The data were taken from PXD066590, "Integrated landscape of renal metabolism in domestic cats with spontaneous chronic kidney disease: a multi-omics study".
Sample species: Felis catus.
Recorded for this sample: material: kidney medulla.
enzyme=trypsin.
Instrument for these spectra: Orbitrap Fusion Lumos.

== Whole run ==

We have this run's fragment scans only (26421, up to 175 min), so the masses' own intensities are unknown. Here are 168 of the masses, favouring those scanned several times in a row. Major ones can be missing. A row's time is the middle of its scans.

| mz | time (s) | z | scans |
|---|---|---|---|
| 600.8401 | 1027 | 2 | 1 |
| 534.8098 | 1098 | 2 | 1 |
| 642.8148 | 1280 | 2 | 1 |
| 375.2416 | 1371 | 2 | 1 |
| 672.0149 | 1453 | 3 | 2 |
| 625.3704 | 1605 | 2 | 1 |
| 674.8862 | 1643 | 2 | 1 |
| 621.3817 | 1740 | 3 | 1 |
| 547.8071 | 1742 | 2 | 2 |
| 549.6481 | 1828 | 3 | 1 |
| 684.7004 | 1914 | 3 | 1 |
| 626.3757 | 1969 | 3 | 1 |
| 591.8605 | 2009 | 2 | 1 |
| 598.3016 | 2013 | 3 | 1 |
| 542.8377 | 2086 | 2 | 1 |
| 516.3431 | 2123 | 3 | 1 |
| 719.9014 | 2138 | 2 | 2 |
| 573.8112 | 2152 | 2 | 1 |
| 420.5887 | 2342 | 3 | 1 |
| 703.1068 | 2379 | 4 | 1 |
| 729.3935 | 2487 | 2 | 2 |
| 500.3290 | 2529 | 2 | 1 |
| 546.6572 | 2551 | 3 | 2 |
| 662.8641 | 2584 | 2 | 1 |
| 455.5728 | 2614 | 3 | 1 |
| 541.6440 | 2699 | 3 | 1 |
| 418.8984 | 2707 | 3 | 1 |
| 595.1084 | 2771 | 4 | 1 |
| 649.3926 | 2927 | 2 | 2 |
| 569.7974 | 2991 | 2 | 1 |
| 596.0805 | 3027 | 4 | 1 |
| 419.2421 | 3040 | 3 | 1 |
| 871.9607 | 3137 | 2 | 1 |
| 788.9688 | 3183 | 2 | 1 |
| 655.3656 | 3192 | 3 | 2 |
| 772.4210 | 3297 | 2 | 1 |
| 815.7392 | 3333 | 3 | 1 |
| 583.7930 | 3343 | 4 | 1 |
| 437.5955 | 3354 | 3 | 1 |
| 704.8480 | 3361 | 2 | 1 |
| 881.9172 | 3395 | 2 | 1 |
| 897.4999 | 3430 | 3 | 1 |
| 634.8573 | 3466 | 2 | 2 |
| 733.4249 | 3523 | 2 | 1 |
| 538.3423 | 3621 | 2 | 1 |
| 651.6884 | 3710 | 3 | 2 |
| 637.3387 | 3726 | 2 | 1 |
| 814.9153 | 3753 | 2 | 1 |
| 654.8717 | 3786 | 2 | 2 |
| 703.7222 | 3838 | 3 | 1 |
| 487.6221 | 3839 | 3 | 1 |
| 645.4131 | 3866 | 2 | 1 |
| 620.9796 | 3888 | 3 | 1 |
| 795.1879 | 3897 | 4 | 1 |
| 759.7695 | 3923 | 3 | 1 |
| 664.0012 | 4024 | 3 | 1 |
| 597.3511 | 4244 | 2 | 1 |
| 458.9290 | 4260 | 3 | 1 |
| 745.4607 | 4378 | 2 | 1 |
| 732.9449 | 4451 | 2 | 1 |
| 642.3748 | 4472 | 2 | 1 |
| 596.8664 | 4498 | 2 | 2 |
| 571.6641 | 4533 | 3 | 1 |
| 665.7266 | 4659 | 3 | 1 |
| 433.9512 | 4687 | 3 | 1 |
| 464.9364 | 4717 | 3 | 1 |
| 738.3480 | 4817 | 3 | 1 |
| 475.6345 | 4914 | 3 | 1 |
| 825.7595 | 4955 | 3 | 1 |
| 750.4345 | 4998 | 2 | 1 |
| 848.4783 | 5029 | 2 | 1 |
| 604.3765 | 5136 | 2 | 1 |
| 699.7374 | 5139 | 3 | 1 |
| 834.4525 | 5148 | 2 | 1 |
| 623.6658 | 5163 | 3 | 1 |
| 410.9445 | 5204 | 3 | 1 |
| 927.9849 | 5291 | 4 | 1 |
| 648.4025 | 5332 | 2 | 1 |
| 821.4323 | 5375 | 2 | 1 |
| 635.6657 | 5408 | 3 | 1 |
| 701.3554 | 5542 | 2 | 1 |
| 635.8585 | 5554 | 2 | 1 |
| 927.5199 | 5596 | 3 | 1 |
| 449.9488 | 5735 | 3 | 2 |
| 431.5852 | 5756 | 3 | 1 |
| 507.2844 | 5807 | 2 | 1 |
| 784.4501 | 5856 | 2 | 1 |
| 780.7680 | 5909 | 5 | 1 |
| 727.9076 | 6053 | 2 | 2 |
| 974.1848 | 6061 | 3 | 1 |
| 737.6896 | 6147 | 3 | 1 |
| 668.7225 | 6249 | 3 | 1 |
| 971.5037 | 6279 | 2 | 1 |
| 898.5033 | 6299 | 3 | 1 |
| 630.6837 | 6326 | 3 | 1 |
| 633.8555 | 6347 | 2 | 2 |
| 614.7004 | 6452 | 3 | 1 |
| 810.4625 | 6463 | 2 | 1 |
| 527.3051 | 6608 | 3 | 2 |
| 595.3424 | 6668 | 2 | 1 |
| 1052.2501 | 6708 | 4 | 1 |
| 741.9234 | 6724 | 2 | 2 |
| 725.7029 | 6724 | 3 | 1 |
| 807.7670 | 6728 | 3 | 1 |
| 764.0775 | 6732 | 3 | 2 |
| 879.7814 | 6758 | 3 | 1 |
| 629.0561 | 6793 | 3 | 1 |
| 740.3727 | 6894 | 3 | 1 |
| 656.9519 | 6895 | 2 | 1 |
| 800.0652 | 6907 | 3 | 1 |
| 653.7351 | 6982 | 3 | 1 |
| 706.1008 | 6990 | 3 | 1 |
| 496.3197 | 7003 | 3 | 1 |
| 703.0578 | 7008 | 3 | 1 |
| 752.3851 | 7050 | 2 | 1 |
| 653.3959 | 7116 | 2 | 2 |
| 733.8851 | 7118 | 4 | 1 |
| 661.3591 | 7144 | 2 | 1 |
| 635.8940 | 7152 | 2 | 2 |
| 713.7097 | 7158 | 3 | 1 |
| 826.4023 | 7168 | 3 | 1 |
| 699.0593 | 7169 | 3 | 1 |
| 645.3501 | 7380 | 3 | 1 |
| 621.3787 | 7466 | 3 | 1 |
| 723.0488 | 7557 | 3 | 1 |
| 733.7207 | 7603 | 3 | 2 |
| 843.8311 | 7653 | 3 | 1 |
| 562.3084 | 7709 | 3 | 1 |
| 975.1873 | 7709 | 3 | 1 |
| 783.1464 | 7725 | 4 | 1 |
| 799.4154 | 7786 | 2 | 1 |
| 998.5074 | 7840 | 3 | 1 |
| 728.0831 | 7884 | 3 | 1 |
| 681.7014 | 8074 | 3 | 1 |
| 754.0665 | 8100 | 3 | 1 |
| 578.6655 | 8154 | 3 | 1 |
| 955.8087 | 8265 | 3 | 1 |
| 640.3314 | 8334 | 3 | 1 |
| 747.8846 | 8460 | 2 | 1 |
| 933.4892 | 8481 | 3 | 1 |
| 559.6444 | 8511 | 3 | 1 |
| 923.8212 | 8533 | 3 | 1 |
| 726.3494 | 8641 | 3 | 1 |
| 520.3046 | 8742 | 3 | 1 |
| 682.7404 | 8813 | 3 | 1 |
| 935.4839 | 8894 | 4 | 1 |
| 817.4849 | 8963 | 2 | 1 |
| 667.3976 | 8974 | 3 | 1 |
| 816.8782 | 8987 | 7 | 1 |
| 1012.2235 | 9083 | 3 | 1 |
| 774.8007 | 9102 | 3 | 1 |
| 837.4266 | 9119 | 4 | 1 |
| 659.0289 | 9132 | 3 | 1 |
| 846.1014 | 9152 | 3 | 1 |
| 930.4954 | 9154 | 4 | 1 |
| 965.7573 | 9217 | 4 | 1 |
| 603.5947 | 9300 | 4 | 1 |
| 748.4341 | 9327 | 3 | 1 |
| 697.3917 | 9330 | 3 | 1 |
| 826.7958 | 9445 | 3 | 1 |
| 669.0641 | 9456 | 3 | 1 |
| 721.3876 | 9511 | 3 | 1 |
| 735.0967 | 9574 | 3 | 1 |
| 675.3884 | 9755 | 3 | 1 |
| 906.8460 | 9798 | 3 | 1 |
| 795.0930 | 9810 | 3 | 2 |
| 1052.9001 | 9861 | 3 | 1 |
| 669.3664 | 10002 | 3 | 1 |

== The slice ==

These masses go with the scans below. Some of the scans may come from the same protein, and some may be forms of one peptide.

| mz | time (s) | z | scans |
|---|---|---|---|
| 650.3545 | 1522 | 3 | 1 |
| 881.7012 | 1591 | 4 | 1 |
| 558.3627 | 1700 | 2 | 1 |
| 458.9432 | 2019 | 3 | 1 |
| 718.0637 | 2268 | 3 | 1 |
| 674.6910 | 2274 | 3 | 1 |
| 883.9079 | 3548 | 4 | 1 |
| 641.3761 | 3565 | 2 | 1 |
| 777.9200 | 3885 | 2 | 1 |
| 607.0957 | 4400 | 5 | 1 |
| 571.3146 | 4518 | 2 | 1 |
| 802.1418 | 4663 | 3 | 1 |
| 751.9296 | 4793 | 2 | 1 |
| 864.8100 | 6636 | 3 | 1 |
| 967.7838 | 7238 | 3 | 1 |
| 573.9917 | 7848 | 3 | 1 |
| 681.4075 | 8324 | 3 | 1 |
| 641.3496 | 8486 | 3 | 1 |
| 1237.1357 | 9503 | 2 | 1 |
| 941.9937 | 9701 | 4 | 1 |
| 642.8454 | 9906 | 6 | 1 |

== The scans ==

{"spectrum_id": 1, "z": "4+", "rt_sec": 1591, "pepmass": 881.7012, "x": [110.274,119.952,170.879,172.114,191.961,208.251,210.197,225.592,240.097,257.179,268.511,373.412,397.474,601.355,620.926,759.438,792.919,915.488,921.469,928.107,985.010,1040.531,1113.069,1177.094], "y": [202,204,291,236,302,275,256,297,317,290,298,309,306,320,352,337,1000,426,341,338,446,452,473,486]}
Ions assigned: 601.355 -> b4; 792.919 -> y13 2+; 915.488 -> b6; 985.010 -> y16 2+; 1040.531 -> y17-NH3 2+; 1113.069 -> y18 2+; 1177.094 -> y19 2+
Possible peptides: {"(+229.16)-GLNSWQQQQQQQQQPQQQQQQPRPPPR": 0.60, "none of these": 0.40}

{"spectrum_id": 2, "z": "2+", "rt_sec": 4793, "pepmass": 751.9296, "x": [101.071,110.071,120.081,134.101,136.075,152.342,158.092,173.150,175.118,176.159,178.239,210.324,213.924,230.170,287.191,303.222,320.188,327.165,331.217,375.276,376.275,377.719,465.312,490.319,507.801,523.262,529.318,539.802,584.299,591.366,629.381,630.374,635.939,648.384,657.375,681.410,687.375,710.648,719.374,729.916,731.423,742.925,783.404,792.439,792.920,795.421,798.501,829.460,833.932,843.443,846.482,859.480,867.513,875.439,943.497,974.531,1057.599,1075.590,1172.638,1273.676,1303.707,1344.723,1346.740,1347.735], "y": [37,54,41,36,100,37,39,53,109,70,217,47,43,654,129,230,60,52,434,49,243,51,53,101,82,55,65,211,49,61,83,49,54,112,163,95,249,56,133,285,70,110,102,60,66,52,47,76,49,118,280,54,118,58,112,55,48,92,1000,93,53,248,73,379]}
Ions assigned: 101.071 -> Imm-Q; 120.081 -> Imm-F; 158.092 -> y1-NH3; 175.118 -> y1; 230.170 -> whole tag; 303.222 -> a1; 327.165 -> int PTQ; 331.217 -> b1; 523.262 -> y5; 529.318 -> b3; 629.381 -> a4; 657.375 -> b4; 731.423 -> y7-H2O; 742.925 -> parent-H2O 2+; 829.460 -> y8-NH3; 846.482 -> y8; 867.513 -> b6; 974.531 -> y9; 1075.590 -> y10; 1172.638 -> y11
Possible peptides: {"(+229.16)-TPTQPLLGSGFR": 0.99}

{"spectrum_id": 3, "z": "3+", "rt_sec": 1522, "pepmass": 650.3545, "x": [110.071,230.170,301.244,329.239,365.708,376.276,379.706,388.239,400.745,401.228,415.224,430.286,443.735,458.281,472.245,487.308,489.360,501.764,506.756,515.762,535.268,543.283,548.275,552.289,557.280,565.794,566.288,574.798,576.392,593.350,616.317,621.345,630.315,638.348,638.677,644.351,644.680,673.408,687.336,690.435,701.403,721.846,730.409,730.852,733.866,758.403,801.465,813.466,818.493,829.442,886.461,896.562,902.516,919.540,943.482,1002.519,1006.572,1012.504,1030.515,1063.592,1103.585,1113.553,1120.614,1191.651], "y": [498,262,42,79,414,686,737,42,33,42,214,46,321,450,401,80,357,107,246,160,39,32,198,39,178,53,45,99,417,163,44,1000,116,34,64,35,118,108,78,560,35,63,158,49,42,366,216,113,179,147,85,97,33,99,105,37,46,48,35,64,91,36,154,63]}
Ions assigned: 110.071 -> Imm-H; 230.170 -> whole tag; 301.244 -> a1; 329.239 -> b1; 376.276 -> y1; 379.706 -> b4 2+; 400.745 -> y5-H2O 2+; 415.224 -> b5 2+; 430.286 -> a2; 443.735 -> b6 2+; 458.281 -> b2; 472.245 -> b7 2+; 489.360 -> y2; 506.756 -> b8-H2O 2+; 515.762 -> b8 2+; 557.280 -> b9-H2O 2+; 566.288 -> b9 2+; 576.392 -> y3; 593.350 -> a3; 621.345 -> b3; 630.315 -> b10 2+; 644.351 -> parent-H2O 3+; 644.680 -> parent-NH3 3+; 673.408 -> y4-NH3; 687.336 -> b11 2+; 690.435 -> y4; 721.846 -> b12-H2O 2+; 730.409 -> a4; 730.852 -> b12 2+; 758.403 -> b4; 801.465 -> y5-NH3; 818.493 -> y5; 829.442 -> b5; 886.461 -> b6; 902.516 -> y6-NH3; 919.540 -> y6; 943.482 -> b7; 1002.519 -> a8; 1006.572 -> y7; 1012.504 -> b8-H2O; 1030.515 -> b8; 1063.592 -> y8; 1103.585 -> y9-NH3; 1113.553 -> b9-H2O; 1120.614 -> y9; 1191.651 -> y10
Possible peptides: {"(+229.16)-VEYHAGGSTQNSIK(+229.16)": 0.99}

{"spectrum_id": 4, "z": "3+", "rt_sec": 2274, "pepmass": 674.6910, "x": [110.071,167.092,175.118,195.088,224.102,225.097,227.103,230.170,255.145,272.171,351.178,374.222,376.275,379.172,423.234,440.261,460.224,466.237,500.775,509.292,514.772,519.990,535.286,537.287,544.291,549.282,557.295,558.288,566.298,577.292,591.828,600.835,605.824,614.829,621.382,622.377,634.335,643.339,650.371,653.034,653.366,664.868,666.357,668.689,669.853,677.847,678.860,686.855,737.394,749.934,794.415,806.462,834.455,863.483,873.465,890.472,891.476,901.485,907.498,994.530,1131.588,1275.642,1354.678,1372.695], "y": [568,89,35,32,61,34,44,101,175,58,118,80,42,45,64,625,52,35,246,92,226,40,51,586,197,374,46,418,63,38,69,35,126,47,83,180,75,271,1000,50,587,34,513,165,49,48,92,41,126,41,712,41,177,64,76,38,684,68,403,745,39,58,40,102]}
Ions assigned: 110.071 -> Imm-H; 167.092 -> int GH-CO; 175.118 -> y1; 195.088 -> int GH; 225.097 -> int HS; 227.103 -> int PE; 230.170 -> whole tag; 255.145 -> y2-NH3; 272.171 -> y2; 374.222 -> b2; 379.172 -> int PSGH; 423.234 -> y4-NH3; 440.261 -> y4; 509.292 -> a3; 514.772 -> b8 2+; 537.287 -> b3; 549.282 -> b9-H2O 2+; 557.295 -> y11-H2O 2+; 558.288 -> b9 2+; 566.298 -> y11 2+; 605.824 -> b10-H2O 2+; 614.829 -> b10 2+; 622.377 -> a4; 634.335 -> b11-H2O 2+; 643.339 -> b11 2+; 650.371 -> b4; 666.357 -> y6; 668.689 -> parent-H2O 3+; 669.853 -> b12-H2O 2+; 677.847 -> y14-H2O 2+; 678.860 -> b12 2+; 686.855 -> y14 2+; 737.394 -> y7; 794.415 -> y8; 806.462 -> a6; 834.455 -> b6; 863.483 -> a7; 873.465 -> b7-H2O; 890.472 -> y9-NH3; 891.476 -> b7; 907.498 -> y9; 994.530 -> y10; 1131.588 -> y11; 1275.642 -> y13; 1354.678 -> y14-H2O; 1372.695 -> y14
Possible peptides: {"(+229.16)-SGYIPSGHSLGAPEPAPR": 0.99}

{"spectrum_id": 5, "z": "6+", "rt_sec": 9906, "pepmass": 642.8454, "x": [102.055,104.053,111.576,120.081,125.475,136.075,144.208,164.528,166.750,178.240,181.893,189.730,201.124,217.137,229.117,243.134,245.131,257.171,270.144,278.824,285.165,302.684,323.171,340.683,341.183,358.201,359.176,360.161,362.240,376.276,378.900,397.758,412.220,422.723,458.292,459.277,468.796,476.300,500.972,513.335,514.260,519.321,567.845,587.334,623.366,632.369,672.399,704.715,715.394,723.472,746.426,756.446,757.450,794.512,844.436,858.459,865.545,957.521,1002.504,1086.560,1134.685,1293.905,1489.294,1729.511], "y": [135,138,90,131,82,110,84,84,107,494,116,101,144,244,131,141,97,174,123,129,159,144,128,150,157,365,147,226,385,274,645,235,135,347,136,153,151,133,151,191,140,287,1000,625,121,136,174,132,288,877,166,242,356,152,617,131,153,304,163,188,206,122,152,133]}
Ions assigned: 102.055 -> Imm-E; 104.053 -> Imm-M; 201.124 -> int SI; 217.137 -> int ML-CO; 229.117 -> int LD; 243.134 -> int EI; 245.131 -> int ML; 257.171 -> y2 2+; 270.144 -> int PTA; 341.183 -> int PTAA; 359.176 -> int LNM; 360.161 -> int MLD; 362.240 -> y4 2+; 376.276 -> y1; 378.900 -> y9 3+; 397.758 -> y5 2+; 412.220 -> int PTAAA; 459.277 -> b3; 468.796 -> y7 2+; 513.335 -> y2; 519.321 -> y8 2+; 567.845 -> y9 2+; 587.334 -> b4; 623.366 -> y10-H2O 2+; 632.369 -> y10 2+; 715.394 -> b5; 723.472 -> y4; 746.426 -> y12 2+; 794.512 -> y5; 844.436 -> b6; 865.545 -> y6; 957.521 -> b7; 1086.560 -> b8; 1134.685 -> y9
Possible peptides: {"(+229.16)-AASQQEIEQSIETLNMLMLDLEPTAAAPLHK(+229.16) selected as M+1": 0.98}

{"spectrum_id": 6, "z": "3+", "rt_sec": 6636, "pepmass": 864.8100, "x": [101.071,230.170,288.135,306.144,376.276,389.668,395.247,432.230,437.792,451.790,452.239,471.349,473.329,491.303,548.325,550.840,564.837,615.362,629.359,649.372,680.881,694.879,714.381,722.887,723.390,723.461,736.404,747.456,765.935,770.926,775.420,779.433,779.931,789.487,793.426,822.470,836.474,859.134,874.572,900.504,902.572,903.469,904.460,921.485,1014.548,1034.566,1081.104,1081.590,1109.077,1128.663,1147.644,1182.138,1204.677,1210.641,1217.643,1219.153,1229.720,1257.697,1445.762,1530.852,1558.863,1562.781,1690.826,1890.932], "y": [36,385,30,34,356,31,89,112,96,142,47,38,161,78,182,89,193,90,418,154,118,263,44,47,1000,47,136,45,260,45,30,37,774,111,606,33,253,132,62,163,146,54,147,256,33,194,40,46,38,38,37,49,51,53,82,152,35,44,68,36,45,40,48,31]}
Ions assigned: 101.071 -> Imm-Q; 230.170 -> whole tag; 376.276 -> y1; 395.247 -> b3 2+; 432.230 -> b2; 451.790 -> b4 2+; 452.239 -> y7-H2O 2+; 471.349 -> int K(+229.16)L; 491.303 -> y2; 548.325 -> y3; 564.837 -> b6 2+; 629.359 -> b7 2+; 649.372 -> y4; 694.879 -> b8 2+; 714.381 -> b9-H2O 2+; 723.390 -> b9 2+; 736.404 -> y5; 770.926 -> b10-H2O 2+; 775.420 -> y6-H2O; 779.931 -> b10 2+; 789.487 -> b3; 793.426 -> y6; 836.474 -> b11 2+; 859.134 -> parent-NH3 3+; 874.572 -> a4; 900.504 -> b12 2+; 902.572 -> b4; 903.469 -> y7-H2O; 904.460 -> y7-NH3; 921.485 -> y7; 1014.548 -> b15-NH3 2+; 1034.566 -> y8; 1081.104 -> y16 2+; 1109.077 -> b17 2+; 1128.663 -> b6; 1147.644 -> y9; 1204.677 -> y10; 1445.762 -> b9; 1530.852 -> a10; 1558.863 -> b10
Possible peptides: {"(+229.16)-SDK(+229.16)LPEEMGLLQGSTGDK(+229.16)": 0.99}

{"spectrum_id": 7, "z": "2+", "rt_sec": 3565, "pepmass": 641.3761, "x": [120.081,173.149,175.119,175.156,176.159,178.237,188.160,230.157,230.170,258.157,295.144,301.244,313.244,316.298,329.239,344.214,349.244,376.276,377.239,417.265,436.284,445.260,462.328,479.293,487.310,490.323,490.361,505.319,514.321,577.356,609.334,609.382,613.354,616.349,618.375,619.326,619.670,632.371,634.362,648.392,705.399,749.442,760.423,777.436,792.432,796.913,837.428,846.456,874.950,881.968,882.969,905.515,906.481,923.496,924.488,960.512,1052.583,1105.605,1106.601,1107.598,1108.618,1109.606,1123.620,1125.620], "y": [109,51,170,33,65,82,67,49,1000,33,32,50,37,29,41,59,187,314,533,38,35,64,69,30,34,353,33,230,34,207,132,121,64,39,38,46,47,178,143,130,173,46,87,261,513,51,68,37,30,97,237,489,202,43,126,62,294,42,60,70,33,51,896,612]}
Ions assigned: 230.170 -> whole tag; 376.276 -> y1; 445.260 -> y6 2+; 487.310 -> y2-H2O; 505.319 -> y2; 577.356 -> b3; 616.349 -> y3-H2O; 632.371 -> parent-H2O 2+; 634.362 -> y3; 648.392 -> b4; 705.399 -> y4; 749.442 -> a5; 777.436 -> b5; 906.481 -> b6
Possible peptides: {"(+229.16)-YLAAEEK(+229.16)": 0.65, "none of these": 0.35}

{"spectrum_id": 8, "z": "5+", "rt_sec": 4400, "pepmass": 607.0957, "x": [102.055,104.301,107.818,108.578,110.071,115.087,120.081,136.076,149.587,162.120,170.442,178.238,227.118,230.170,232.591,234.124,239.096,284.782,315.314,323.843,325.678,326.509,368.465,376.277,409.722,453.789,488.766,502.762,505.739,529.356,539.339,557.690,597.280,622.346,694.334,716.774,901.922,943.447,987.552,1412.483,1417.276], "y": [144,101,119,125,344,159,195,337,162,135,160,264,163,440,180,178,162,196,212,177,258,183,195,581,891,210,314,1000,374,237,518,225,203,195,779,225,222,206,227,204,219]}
Ions assigned: 102.055 -> Imm-E; 110.071 -> Imm-H; 120.081 -> Imm-F; 136.076 -> Imm-Y; 227.118 -> y3 2+; 230.170 -> whole tag; 325.678 -> b4 2+; 409.722 -> b6 2+; 502.762 -> b7 2+; 597.280 -> y5; 694.334 -> y6; 901.922 -> y16 2+
Possible peptides: {"(+229.16)-EGPHPAWPQPITTSHYGHDPSGMFR": 0.90}

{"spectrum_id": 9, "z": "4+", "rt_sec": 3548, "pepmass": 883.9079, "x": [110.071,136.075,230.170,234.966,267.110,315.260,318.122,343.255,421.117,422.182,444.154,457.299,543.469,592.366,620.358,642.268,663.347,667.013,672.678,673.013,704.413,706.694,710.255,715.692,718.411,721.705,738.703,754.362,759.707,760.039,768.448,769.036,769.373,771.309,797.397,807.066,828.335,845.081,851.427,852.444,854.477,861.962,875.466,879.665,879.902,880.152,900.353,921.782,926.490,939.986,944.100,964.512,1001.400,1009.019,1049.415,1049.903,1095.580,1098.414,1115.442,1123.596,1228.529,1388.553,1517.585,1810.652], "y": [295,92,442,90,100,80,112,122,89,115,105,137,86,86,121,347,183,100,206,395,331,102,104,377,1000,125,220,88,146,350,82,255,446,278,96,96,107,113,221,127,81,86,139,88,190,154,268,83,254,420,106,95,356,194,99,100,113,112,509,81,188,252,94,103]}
Ions assigned: 110.071 -> Imm-H; 136.075 -> Imm-Y; 230.170 -> whole tag; 267.110 -> int EH; 315.260 -> a1; 318.122 -> y2-NH3; 343.255 -> b1; 422.182 -> y3; 444.154 -> int PGC(+57.02)E; 457.299 -> b2; 592.366 -> a3; 620.358 -> b3; 642.268 -> y5; 672.678 -> b13 3+; 673.013 -> b13 3+ M+1; 710.255 -> int PGC(+57.02)EHE; 715.692 -> b14 3+; 718.411 -> b8 2+; 769.036 -> b15 3+; 769.373 -> b15 3+ M+1; 771.309 -> y6; 851.427 -> b5; 875.466 -> b11 2+; 900.353 -> y7; 939.986 -> b12 2+; 964.512 -> b6; 1001.400 -> y8; 1049.415 -> y17 2+; 1098.414 -> y9-NH3; 1115.442 -> y9; 1228.529 -> y10; 1388.553 -> y11
Possible peptides: {"(+229.16)-INYC(+57.02)ALNK(+229.16)PGC(+57.02)EHEC(+57.02)INTEEGYSC(+57.02)R": 0.99}

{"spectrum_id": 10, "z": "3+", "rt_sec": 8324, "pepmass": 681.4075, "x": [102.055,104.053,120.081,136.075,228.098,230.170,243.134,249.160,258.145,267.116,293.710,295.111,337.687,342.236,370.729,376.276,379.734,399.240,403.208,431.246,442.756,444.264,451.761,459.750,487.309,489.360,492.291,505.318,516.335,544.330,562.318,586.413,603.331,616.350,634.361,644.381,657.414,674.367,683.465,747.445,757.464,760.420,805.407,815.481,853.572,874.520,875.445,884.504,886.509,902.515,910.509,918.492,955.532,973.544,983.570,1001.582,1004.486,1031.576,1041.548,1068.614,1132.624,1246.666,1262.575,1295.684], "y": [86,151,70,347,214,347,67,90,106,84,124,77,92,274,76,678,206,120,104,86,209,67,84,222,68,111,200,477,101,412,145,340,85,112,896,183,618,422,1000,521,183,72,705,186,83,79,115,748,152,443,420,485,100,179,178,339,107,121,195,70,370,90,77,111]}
Ions assigned: 104.053 -> Imm-M; 230.170 -> whole tag; 293.710 -> y3 2+; 342.236 -> y4 2+; 376.276 -> y1; 489.360 -> y2; 586.413 -> y3; 603.331 -> b4; 674.367 -> b5; 683.465 -> y4; 805.407 -> b6; 853.572 -> y6; 918.492 -> b7; 1031.576 -> b8; 1246.666 -> b11
Possible peptides: {"(+229.16)-ASTNAMLISAGLPPLK(+229.16)": 0.99}
Looks chimeric with: (+229.16)-SNLITGSVMYIEEK(+229.16), 3+, precursor 681.38. Ions: 431.246 -> b2; 505.318 -> y2; 544.330 -> b3; 634.361 -> y3; 657.414 -> b4; 747.445 -> y4; 815.481 -> b6; 902.515 -> b7; 910.509 -> y5; 1001.582 -> b8; 1041.548 -> y6; 1132.624 -> b9; 1295.684 -> b10

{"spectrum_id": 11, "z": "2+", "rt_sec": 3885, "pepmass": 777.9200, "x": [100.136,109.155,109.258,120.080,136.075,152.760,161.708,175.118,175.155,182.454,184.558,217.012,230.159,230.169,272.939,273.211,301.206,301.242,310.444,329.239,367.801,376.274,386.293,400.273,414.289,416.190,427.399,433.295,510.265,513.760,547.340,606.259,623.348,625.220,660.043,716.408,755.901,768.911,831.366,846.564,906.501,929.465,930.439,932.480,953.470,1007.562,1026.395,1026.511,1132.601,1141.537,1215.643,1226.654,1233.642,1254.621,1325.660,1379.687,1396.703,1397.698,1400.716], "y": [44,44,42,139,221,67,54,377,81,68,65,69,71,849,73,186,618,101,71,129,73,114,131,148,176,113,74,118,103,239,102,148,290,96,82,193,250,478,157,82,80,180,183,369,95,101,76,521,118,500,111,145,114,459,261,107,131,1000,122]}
Ions assigned: 120.080 -> Imm-F; 175.118 -> y1; 230.169 -> whole tag; 273.211 -> a1; 301.206 -> b1; 386.293 -> a2; 414.289 -> b2; 510.265 -> y4; 623.348 -> y5; 716.408 -> b5; 768.911 -> parent-H2O 2+; 932.480 -> b7; 953.470 -> y8; 1132.601 -> b9; 1141.537 -> y10; 1215.643 -> b10-H2O; 1233.642 -> b10; 1254.621 -> y11
Possible peptides: {"(+229.16)-AISTNSELSTFR": 0.99}

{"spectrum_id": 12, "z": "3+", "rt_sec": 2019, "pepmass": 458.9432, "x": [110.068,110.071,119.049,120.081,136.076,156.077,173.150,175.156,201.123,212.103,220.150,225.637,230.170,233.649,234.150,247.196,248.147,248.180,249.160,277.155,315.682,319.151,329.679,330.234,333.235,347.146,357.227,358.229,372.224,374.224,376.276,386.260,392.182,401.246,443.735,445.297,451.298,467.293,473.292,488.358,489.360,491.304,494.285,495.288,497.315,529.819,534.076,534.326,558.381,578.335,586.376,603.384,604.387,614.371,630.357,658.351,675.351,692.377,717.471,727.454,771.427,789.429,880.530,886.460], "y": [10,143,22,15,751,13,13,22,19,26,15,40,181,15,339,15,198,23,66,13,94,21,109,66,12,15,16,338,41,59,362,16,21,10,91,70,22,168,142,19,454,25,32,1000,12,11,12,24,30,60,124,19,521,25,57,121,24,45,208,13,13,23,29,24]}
Ions assigned: 110.071 -> Imm-H; 136.076 -> Imm-Y; 230.170 -> whole tag; 248.147 -> b2 2+; 249.160 -> int YI-CO; 277.155 -> int YI; 329.679 -> b3 2+; 330.234 -> a1; 358.229 -> b1; 376.276 -> y1; 392.182 -> int YID; 443.735 -> b5 2+; 467.293 -> a2; 489.360 -> y2; 495.288 -> b2; 586.376 -> y3-H2O; 604.387 -> y3; 630.357 -> a3; 658.351 -> b3; 717.471 -> y4; 880.530 -> y5; 886.460 -> b5
Possible peptides: {"(+229.16)-QHYIDLK(+229.16)": 0.99}

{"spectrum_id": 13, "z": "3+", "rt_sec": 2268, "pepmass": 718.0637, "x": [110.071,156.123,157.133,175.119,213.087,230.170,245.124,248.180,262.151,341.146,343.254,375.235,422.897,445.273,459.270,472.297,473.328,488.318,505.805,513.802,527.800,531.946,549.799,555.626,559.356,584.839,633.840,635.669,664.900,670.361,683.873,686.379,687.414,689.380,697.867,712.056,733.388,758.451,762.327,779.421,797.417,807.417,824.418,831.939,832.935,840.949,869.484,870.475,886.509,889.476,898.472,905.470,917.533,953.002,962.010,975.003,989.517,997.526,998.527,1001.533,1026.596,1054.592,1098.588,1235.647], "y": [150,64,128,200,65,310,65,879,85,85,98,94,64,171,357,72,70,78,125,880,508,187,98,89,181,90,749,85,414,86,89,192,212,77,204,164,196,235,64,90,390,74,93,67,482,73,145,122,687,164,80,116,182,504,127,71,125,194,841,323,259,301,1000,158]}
Ions assigned: 175.119 -> y1; 230.170 -> whole tag; 549.799 -> y10 2+; 712.056 -> parent-NH3 3+; 733.388 -> y14 2+; 797.417 -> b16 2+; 831.939 -> y17-H2O 2+; 840.949 -> y17 2+; 1001.533 -> y9; 1098.588 -> y10; 1235.647 -> y12-NH3
Possible peptides: {"(+229.16)-AGLSAGRGGPPPGAMSRNLR selected as M+1": 0.35, "none of these": 0.65}

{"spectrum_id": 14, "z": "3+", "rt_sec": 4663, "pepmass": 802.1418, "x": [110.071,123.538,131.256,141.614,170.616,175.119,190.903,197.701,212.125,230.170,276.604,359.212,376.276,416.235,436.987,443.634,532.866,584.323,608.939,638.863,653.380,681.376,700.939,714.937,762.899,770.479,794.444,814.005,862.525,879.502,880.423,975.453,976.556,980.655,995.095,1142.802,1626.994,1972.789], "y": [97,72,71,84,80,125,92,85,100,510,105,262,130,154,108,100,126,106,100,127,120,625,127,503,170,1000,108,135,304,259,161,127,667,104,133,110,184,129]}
Ions assigned: 175.119 -> y1; 230.170 -> whole tag; 359.212 -> b1; 416.235 -> b2; 653.380 -> a5; 681.376 -> b5; 714.937 -> b10 2+; 814.005 -> y13 2+; 862.525 -> y14 2+; 879.502 -> y8; 976.556 -> y9; 995.095 -> y17 2+; 1626.994 -> y13
Possible peptides: {"(+229.16)-EGPPAPPPVK(+229.16)PPPSPVNIR": 0.90}

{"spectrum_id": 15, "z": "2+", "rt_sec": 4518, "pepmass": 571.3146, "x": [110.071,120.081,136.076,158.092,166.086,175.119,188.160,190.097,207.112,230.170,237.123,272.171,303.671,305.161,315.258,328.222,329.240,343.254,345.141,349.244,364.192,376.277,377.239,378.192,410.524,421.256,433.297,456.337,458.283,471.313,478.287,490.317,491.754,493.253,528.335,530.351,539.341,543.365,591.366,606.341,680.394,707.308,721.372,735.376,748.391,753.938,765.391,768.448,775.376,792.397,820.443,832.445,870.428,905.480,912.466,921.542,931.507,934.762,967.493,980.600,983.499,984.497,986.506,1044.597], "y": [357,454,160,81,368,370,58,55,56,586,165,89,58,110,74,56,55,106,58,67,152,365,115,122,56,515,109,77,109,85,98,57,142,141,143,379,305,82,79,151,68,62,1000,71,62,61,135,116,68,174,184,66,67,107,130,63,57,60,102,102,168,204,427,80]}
Ions assigned: 120.081 -> Imm-F; 158.092 -> y1-NH3; 175.119 -> y1; 230.170 -> whole tag; 305.161 -> y2-NH3; 345.141 -> int TQD; 349.244 -> a1; 377.239 -> b1; 421.256 -> y3; 478.287 -> b2; 606.341 -> b3; 721.372 -> b4; 765.391 -> y6; 820.443 -> b5
Possible peptides: {"(+229.16)-FTQDVFR": 0.95}

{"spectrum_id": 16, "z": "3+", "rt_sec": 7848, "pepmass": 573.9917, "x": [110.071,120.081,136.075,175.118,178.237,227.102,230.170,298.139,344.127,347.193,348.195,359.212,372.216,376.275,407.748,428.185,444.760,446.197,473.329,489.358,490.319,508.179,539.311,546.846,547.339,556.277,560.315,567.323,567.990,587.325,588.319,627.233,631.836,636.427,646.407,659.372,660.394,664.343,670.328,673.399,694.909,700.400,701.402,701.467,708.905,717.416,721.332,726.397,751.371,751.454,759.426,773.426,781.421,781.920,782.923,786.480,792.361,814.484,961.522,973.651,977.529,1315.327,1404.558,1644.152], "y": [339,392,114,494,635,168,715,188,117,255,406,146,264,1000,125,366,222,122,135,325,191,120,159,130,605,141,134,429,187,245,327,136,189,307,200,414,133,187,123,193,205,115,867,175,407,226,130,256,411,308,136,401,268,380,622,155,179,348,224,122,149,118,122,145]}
Ions assigned: 120.081 -> Imm-F; 175.118 -> y1; 230.170 -> whole tag; 359.212 -> b1; 372.216 -> b4 2+; 567.323 -> y10 2+; 567.990 -> parent-H2O 3+; 587.325 -> b3; 659.372 -> b10 2+; 664.343 -> y6; 708.905 -> b11 2+; 726.397 -> b4-NH3; 751.371 -> y7; 773.426 -> b12 2+
Possible peptides: {"(+229.16)-ELDRLLSGFGVER": 0.99}

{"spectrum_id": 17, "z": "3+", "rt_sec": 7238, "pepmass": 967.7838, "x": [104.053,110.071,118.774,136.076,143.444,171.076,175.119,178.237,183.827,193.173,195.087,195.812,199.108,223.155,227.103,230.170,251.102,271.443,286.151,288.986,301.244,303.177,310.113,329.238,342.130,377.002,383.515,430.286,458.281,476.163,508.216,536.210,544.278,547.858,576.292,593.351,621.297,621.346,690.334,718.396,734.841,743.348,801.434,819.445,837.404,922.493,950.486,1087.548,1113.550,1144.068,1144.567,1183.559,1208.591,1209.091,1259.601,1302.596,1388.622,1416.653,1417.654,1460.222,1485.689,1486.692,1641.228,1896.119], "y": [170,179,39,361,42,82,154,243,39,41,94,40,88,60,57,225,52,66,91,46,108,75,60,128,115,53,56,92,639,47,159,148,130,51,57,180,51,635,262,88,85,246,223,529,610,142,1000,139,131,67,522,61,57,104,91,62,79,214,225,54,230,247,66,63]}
Ions assigned: 104.053 -> Imm-M; 110.071 -> Imm-H; 136.076 -> Imm-Y; 175.119 -> y1; 195.087 -> int GH; 199.108 -> int PT; 227.103 -> int PE; 230.170 -> whole tag; 251.102 -> int YS; 286.151 -> y2-NH3; 301.244 -> a1; 303.177 -> y2; 310.113 -> int N(+0.98)GH; 329.238 -> b1; 342.130 -> int DPE; 430.286 -> a2; 458.281 -> b2; 536.210 -> int PEN(+0.98)GH; 544.278 -> y8 2+; 576.292 -> y4; 593.351 -> a3; 621.346 -> b3; 690.334 -> y5; 718.396 -> b4; 734.841 -> y12-NH3 2+; 743.348 -> y12 2+; 801.434 -> b5-H2O; 819.445 -> b5; 837.404 -> y6; 922.493 -> a6; 950.486 -> b6; 1087.548 -> y8; 1113.550 -> b7; 1144.567 -> y9; 1259.601 -> y10; 1416.653 -> b10; 1417.654 -> b10 M+1; 1485.689 -> y12; 1486.692 -> y12 M+1
Possible peptides: {"(+229.16)-VEYPTMYSTDPEN(+0.98)GHLFNC(+57.02)IQR": 0.99}

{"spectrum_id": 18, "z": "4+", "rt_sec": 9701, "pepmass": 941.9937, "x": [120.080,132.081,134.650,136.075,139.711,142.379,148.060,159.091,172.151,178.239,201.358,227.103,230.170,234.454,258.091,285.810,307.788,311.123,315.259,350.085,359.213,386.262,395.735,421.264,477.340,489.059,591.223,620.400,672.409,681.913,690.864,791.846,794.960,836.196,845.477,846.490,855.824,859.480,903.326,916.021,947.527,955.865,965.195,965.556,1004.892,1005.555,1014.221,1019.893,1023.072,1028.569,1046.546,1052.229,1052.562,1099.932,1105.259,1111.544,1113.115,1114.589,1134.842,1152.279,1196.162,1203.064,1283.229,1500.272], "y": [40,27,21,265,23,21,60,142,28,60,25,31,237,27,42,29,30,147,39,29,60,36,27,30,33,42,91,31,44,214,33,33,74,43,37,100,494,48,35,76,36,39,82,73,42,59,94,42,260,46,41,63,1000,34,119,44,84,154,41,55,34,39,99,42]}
Ions assigned: 120.080 -> Imm-F; 136.075 -> Imm-Y; 148.060 -> y1; 159.091 -> Imm-W; 227.103 -> int PE; 230.170 -> whole tag; 258.091 -> int PC(+57.02); 311.123 -> y2; 359.213 -> b1; 591.223 -> int PC(+57.02)AFD; 672.409 -> b4; 681.913 -> b7 2+; 794.960 -> b9 2+; 855.824 -> b15 3+; 859.480 -> b10 2+; 916.021 -> b11 2+; 965.195 -> b18 3+; 965.556 -> b12 2+; 1005.555 -> b6; 1014.221 -> b19 3+; 1023.072 -> b13 2+; 1052.562 -> b20 3+; 1114.589 -> b21 3+; 1152.279 -> b22 3+; 1283.229 -> b15 2+
Possible peptides: {"(+229.16)-EISLWFK(+229.16)PEELVDYK(+229.16)PC(+57.02)AFDWIYE": 0.99}

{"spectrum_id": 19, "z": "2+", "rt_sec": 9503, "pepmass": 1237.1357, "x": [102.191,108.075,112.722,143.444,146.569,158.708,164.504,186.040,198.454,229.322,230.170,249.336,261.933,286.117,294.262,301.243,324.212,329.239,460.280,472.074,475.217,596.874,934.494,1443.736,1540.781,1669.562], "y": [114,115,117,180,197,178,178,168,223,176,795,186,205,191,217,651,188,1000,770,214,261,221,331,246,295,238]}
Ions assigned: 230.170 -> whole tag; 301.243 -> a1; 329.239 -> b1; 460.280 -> b2; 475.217 -> int PYVD; 934.494 -> b6
Possible peptides: {"(+229.16)-VMPYVDILFGNETEAATFAR": 0.60, "none of these": 0.40}

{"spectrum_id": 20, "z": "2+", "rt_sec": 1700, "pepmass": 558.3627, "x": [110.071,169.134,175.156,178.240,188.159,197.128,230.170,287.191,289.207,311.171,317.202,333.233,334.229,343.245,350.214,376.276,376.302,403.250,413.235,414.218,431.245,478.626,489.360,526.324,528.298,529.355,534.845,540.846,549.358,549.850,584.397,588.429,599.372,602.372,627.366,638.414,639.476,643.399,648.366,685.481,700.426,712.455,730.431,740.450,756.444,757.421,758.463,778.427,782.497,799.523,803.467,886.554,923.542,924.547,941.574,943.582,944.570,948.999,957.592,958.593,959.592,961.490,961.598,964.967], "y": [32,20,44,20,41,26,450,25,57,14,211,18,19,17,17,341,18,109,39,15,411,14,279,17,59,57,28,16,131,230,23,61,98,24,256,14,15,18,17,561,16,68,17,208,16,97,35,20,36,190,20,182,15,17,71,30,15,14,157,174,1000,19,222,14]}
Ions assigned: none
Possible peptides: no reliable match

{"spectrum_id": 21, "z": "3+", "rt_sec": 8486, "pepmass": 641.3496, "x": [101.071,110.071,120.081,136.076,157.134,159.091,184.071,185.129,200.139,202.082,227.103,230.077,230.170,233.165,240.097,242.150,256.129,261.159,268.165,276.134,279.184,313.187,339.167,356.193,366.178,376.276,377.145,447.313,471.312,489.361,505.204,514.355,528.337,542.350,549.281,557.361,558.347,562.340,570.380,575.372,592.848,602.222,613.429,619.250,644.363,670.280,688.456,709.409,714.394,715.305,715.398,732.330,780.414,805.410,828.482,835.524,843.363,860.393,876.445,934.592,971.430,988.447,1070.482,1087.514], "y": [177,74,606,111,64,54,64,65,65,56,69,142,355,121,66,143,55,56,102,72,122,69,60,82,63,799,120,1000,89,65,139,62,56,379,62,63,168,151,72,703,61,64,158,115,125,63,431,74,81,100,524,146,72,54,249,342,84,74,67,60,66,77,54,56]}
Ions assigned: 101.071 -> Imm-Q; 120.081 -> Imm-F; 202.082 -> a2; 230.077 -> b2; 230.170 -> whole tag; 233.165 -> int FL-CO; 242.150 -> int LQ; 261.159 -> int FL; 276.134 -> int FQ; 313.187 -> int LQA; 356.193 -> int QNL; 376.276 -> y1; 377.145 -> b3; 447.313 -> y2; 505.204 -> b4; 557.361 -> y3-H2O; 558.347 -> y3-NH3; 575.372 -> y3; 602.222 -> b5-NH3; 619.250 -> b5; 688.456 -> y4; 715.305 -> b6-NH3; 732.330 -> b6; 835.524 -> y5; 843.363 -> b7-NH3; 860.393 -> b7; 934.592 -> y6; 971.430 -> b8-NH3; 988.447 -> b8; 1070.482 -> b9-NH3; 1087.514 -> b9
Possible peptides: {"NDFQNLQQVFLQAK(+229.16)": 0.99}

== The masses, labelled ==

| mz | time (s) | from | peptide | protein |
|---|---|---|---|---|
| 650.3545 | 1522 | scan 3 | (+229.16)-VEYHAGGSTQNSIK(+229.16) | ADK |
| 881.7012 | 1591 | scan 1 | (+229.16)-GLNSWQQQQQQQQQPQQQQQQPRPPPR (uncertain) | TNS1, if the peptide is right |
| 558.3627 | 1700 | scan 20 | not assigned | - |
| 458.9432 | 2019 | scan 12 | (+229.16)-QHYIDLK(+229.16) | NME2 |
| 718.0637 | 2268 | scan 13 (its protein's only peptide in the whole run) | (+229.16)-AGLSAGRGGPPPGAMSRNLR selected as M+1 (only a guess) | ATP5MC3, if the peptide is right (rests on one peptide) |
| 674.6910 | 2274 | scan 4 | (+229.16)-SGYIPSGHSLGAPEPAPR | TNS1 |
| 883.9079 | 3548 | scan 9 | (+229.16)-INYC(+57.02)ALNK(+229.16)PGC(+57.02)EHEC(+57.02)INTEEGYSC(+57.02)R | MATN2 |
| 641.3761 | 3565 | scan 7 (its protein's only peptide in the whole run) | (+229.16)-YLAAEEK(+229.16) (uncertain) | CEP120, if the peptide is right (rests on one peptide) |
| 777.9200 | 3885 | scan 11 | (+229.16)-AISTNSELSTFR | COLEC12 |
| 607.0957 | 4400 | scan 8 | (+229.16)-EGPHPAWPQPITTSHYGHDPSGMFR | TNS1 |
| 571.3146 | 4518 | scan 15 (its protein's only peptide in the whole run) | (+229.16)-FTQDVFR | CDH3 (rests on one peptide) |
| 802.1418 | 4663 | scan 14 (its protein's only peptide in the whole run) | (+229.16)-EGPPAPPPVK(+229.16)PPPSPVNIR | WIPF2 (rests on one peptide) |
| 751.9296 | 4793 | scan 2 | (+229.16)-TPTQPLLGSGFR | TNS1 |
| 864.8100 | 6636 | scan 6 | (+229.16)-SDK(+229.16)LPEEMGLLQGSTGDK(+229.16) | MCAM |
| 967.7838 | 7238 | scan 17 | (+229.16)-VEYPTMYSTDPEN(+0.98)GHLFNC(+57.02)IQR | MGST3 |
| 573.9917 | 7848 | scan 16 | (+229.16)-ELDRLLSGFGVER | TNS1 |
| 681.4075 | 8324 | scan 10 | (+229.16)-ASTNAMLISAGLPPLK(+229.16) | DHX15 |
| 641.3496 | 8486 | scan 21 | NDFQNLQQVFLQAK(+229.16) | COLEC12 |
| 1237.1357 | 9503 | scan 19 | (+229.16)-VMPYVDILFGNETEAATFAR (uncertain) | ADK, if the peptide is right |
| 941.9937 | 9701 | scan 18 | (+229.16)-EISLWFK(+229.16)PEELVDYK(+229.16)PC(+57.02)AFDWIYE | NME2 |
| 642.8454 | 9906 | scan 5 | (+229.16)-AASQQEIEQSIETLNMLMLDLEPTAAAPLHK(+229.16) selected as M+1 | TNS1 |

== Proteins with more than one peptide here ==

- Scans 2, 4, 5, 8 and 16: 5 peptides of Tensin 1 (TNS1, A0ABI7Y9K7). These scans cover residues 585-597, 740-764, 852-882, 916-933 and 1272-1283 of its 1901 residues. Scan 1 may belong here too.
- Scans 11 and 21: 2 peptides of Collectin-12 (COLEC12, A0ABI7WJV5). These scans cover residues 101-112 and 239-252 of its 770 residues.
- Scans 12 and 18: 2 peptides of Nucleoside diphosphate kinase (NME2, A0ABI7Y4P9). These scans cover residues 50-56 and 129-152 of its 152 residues.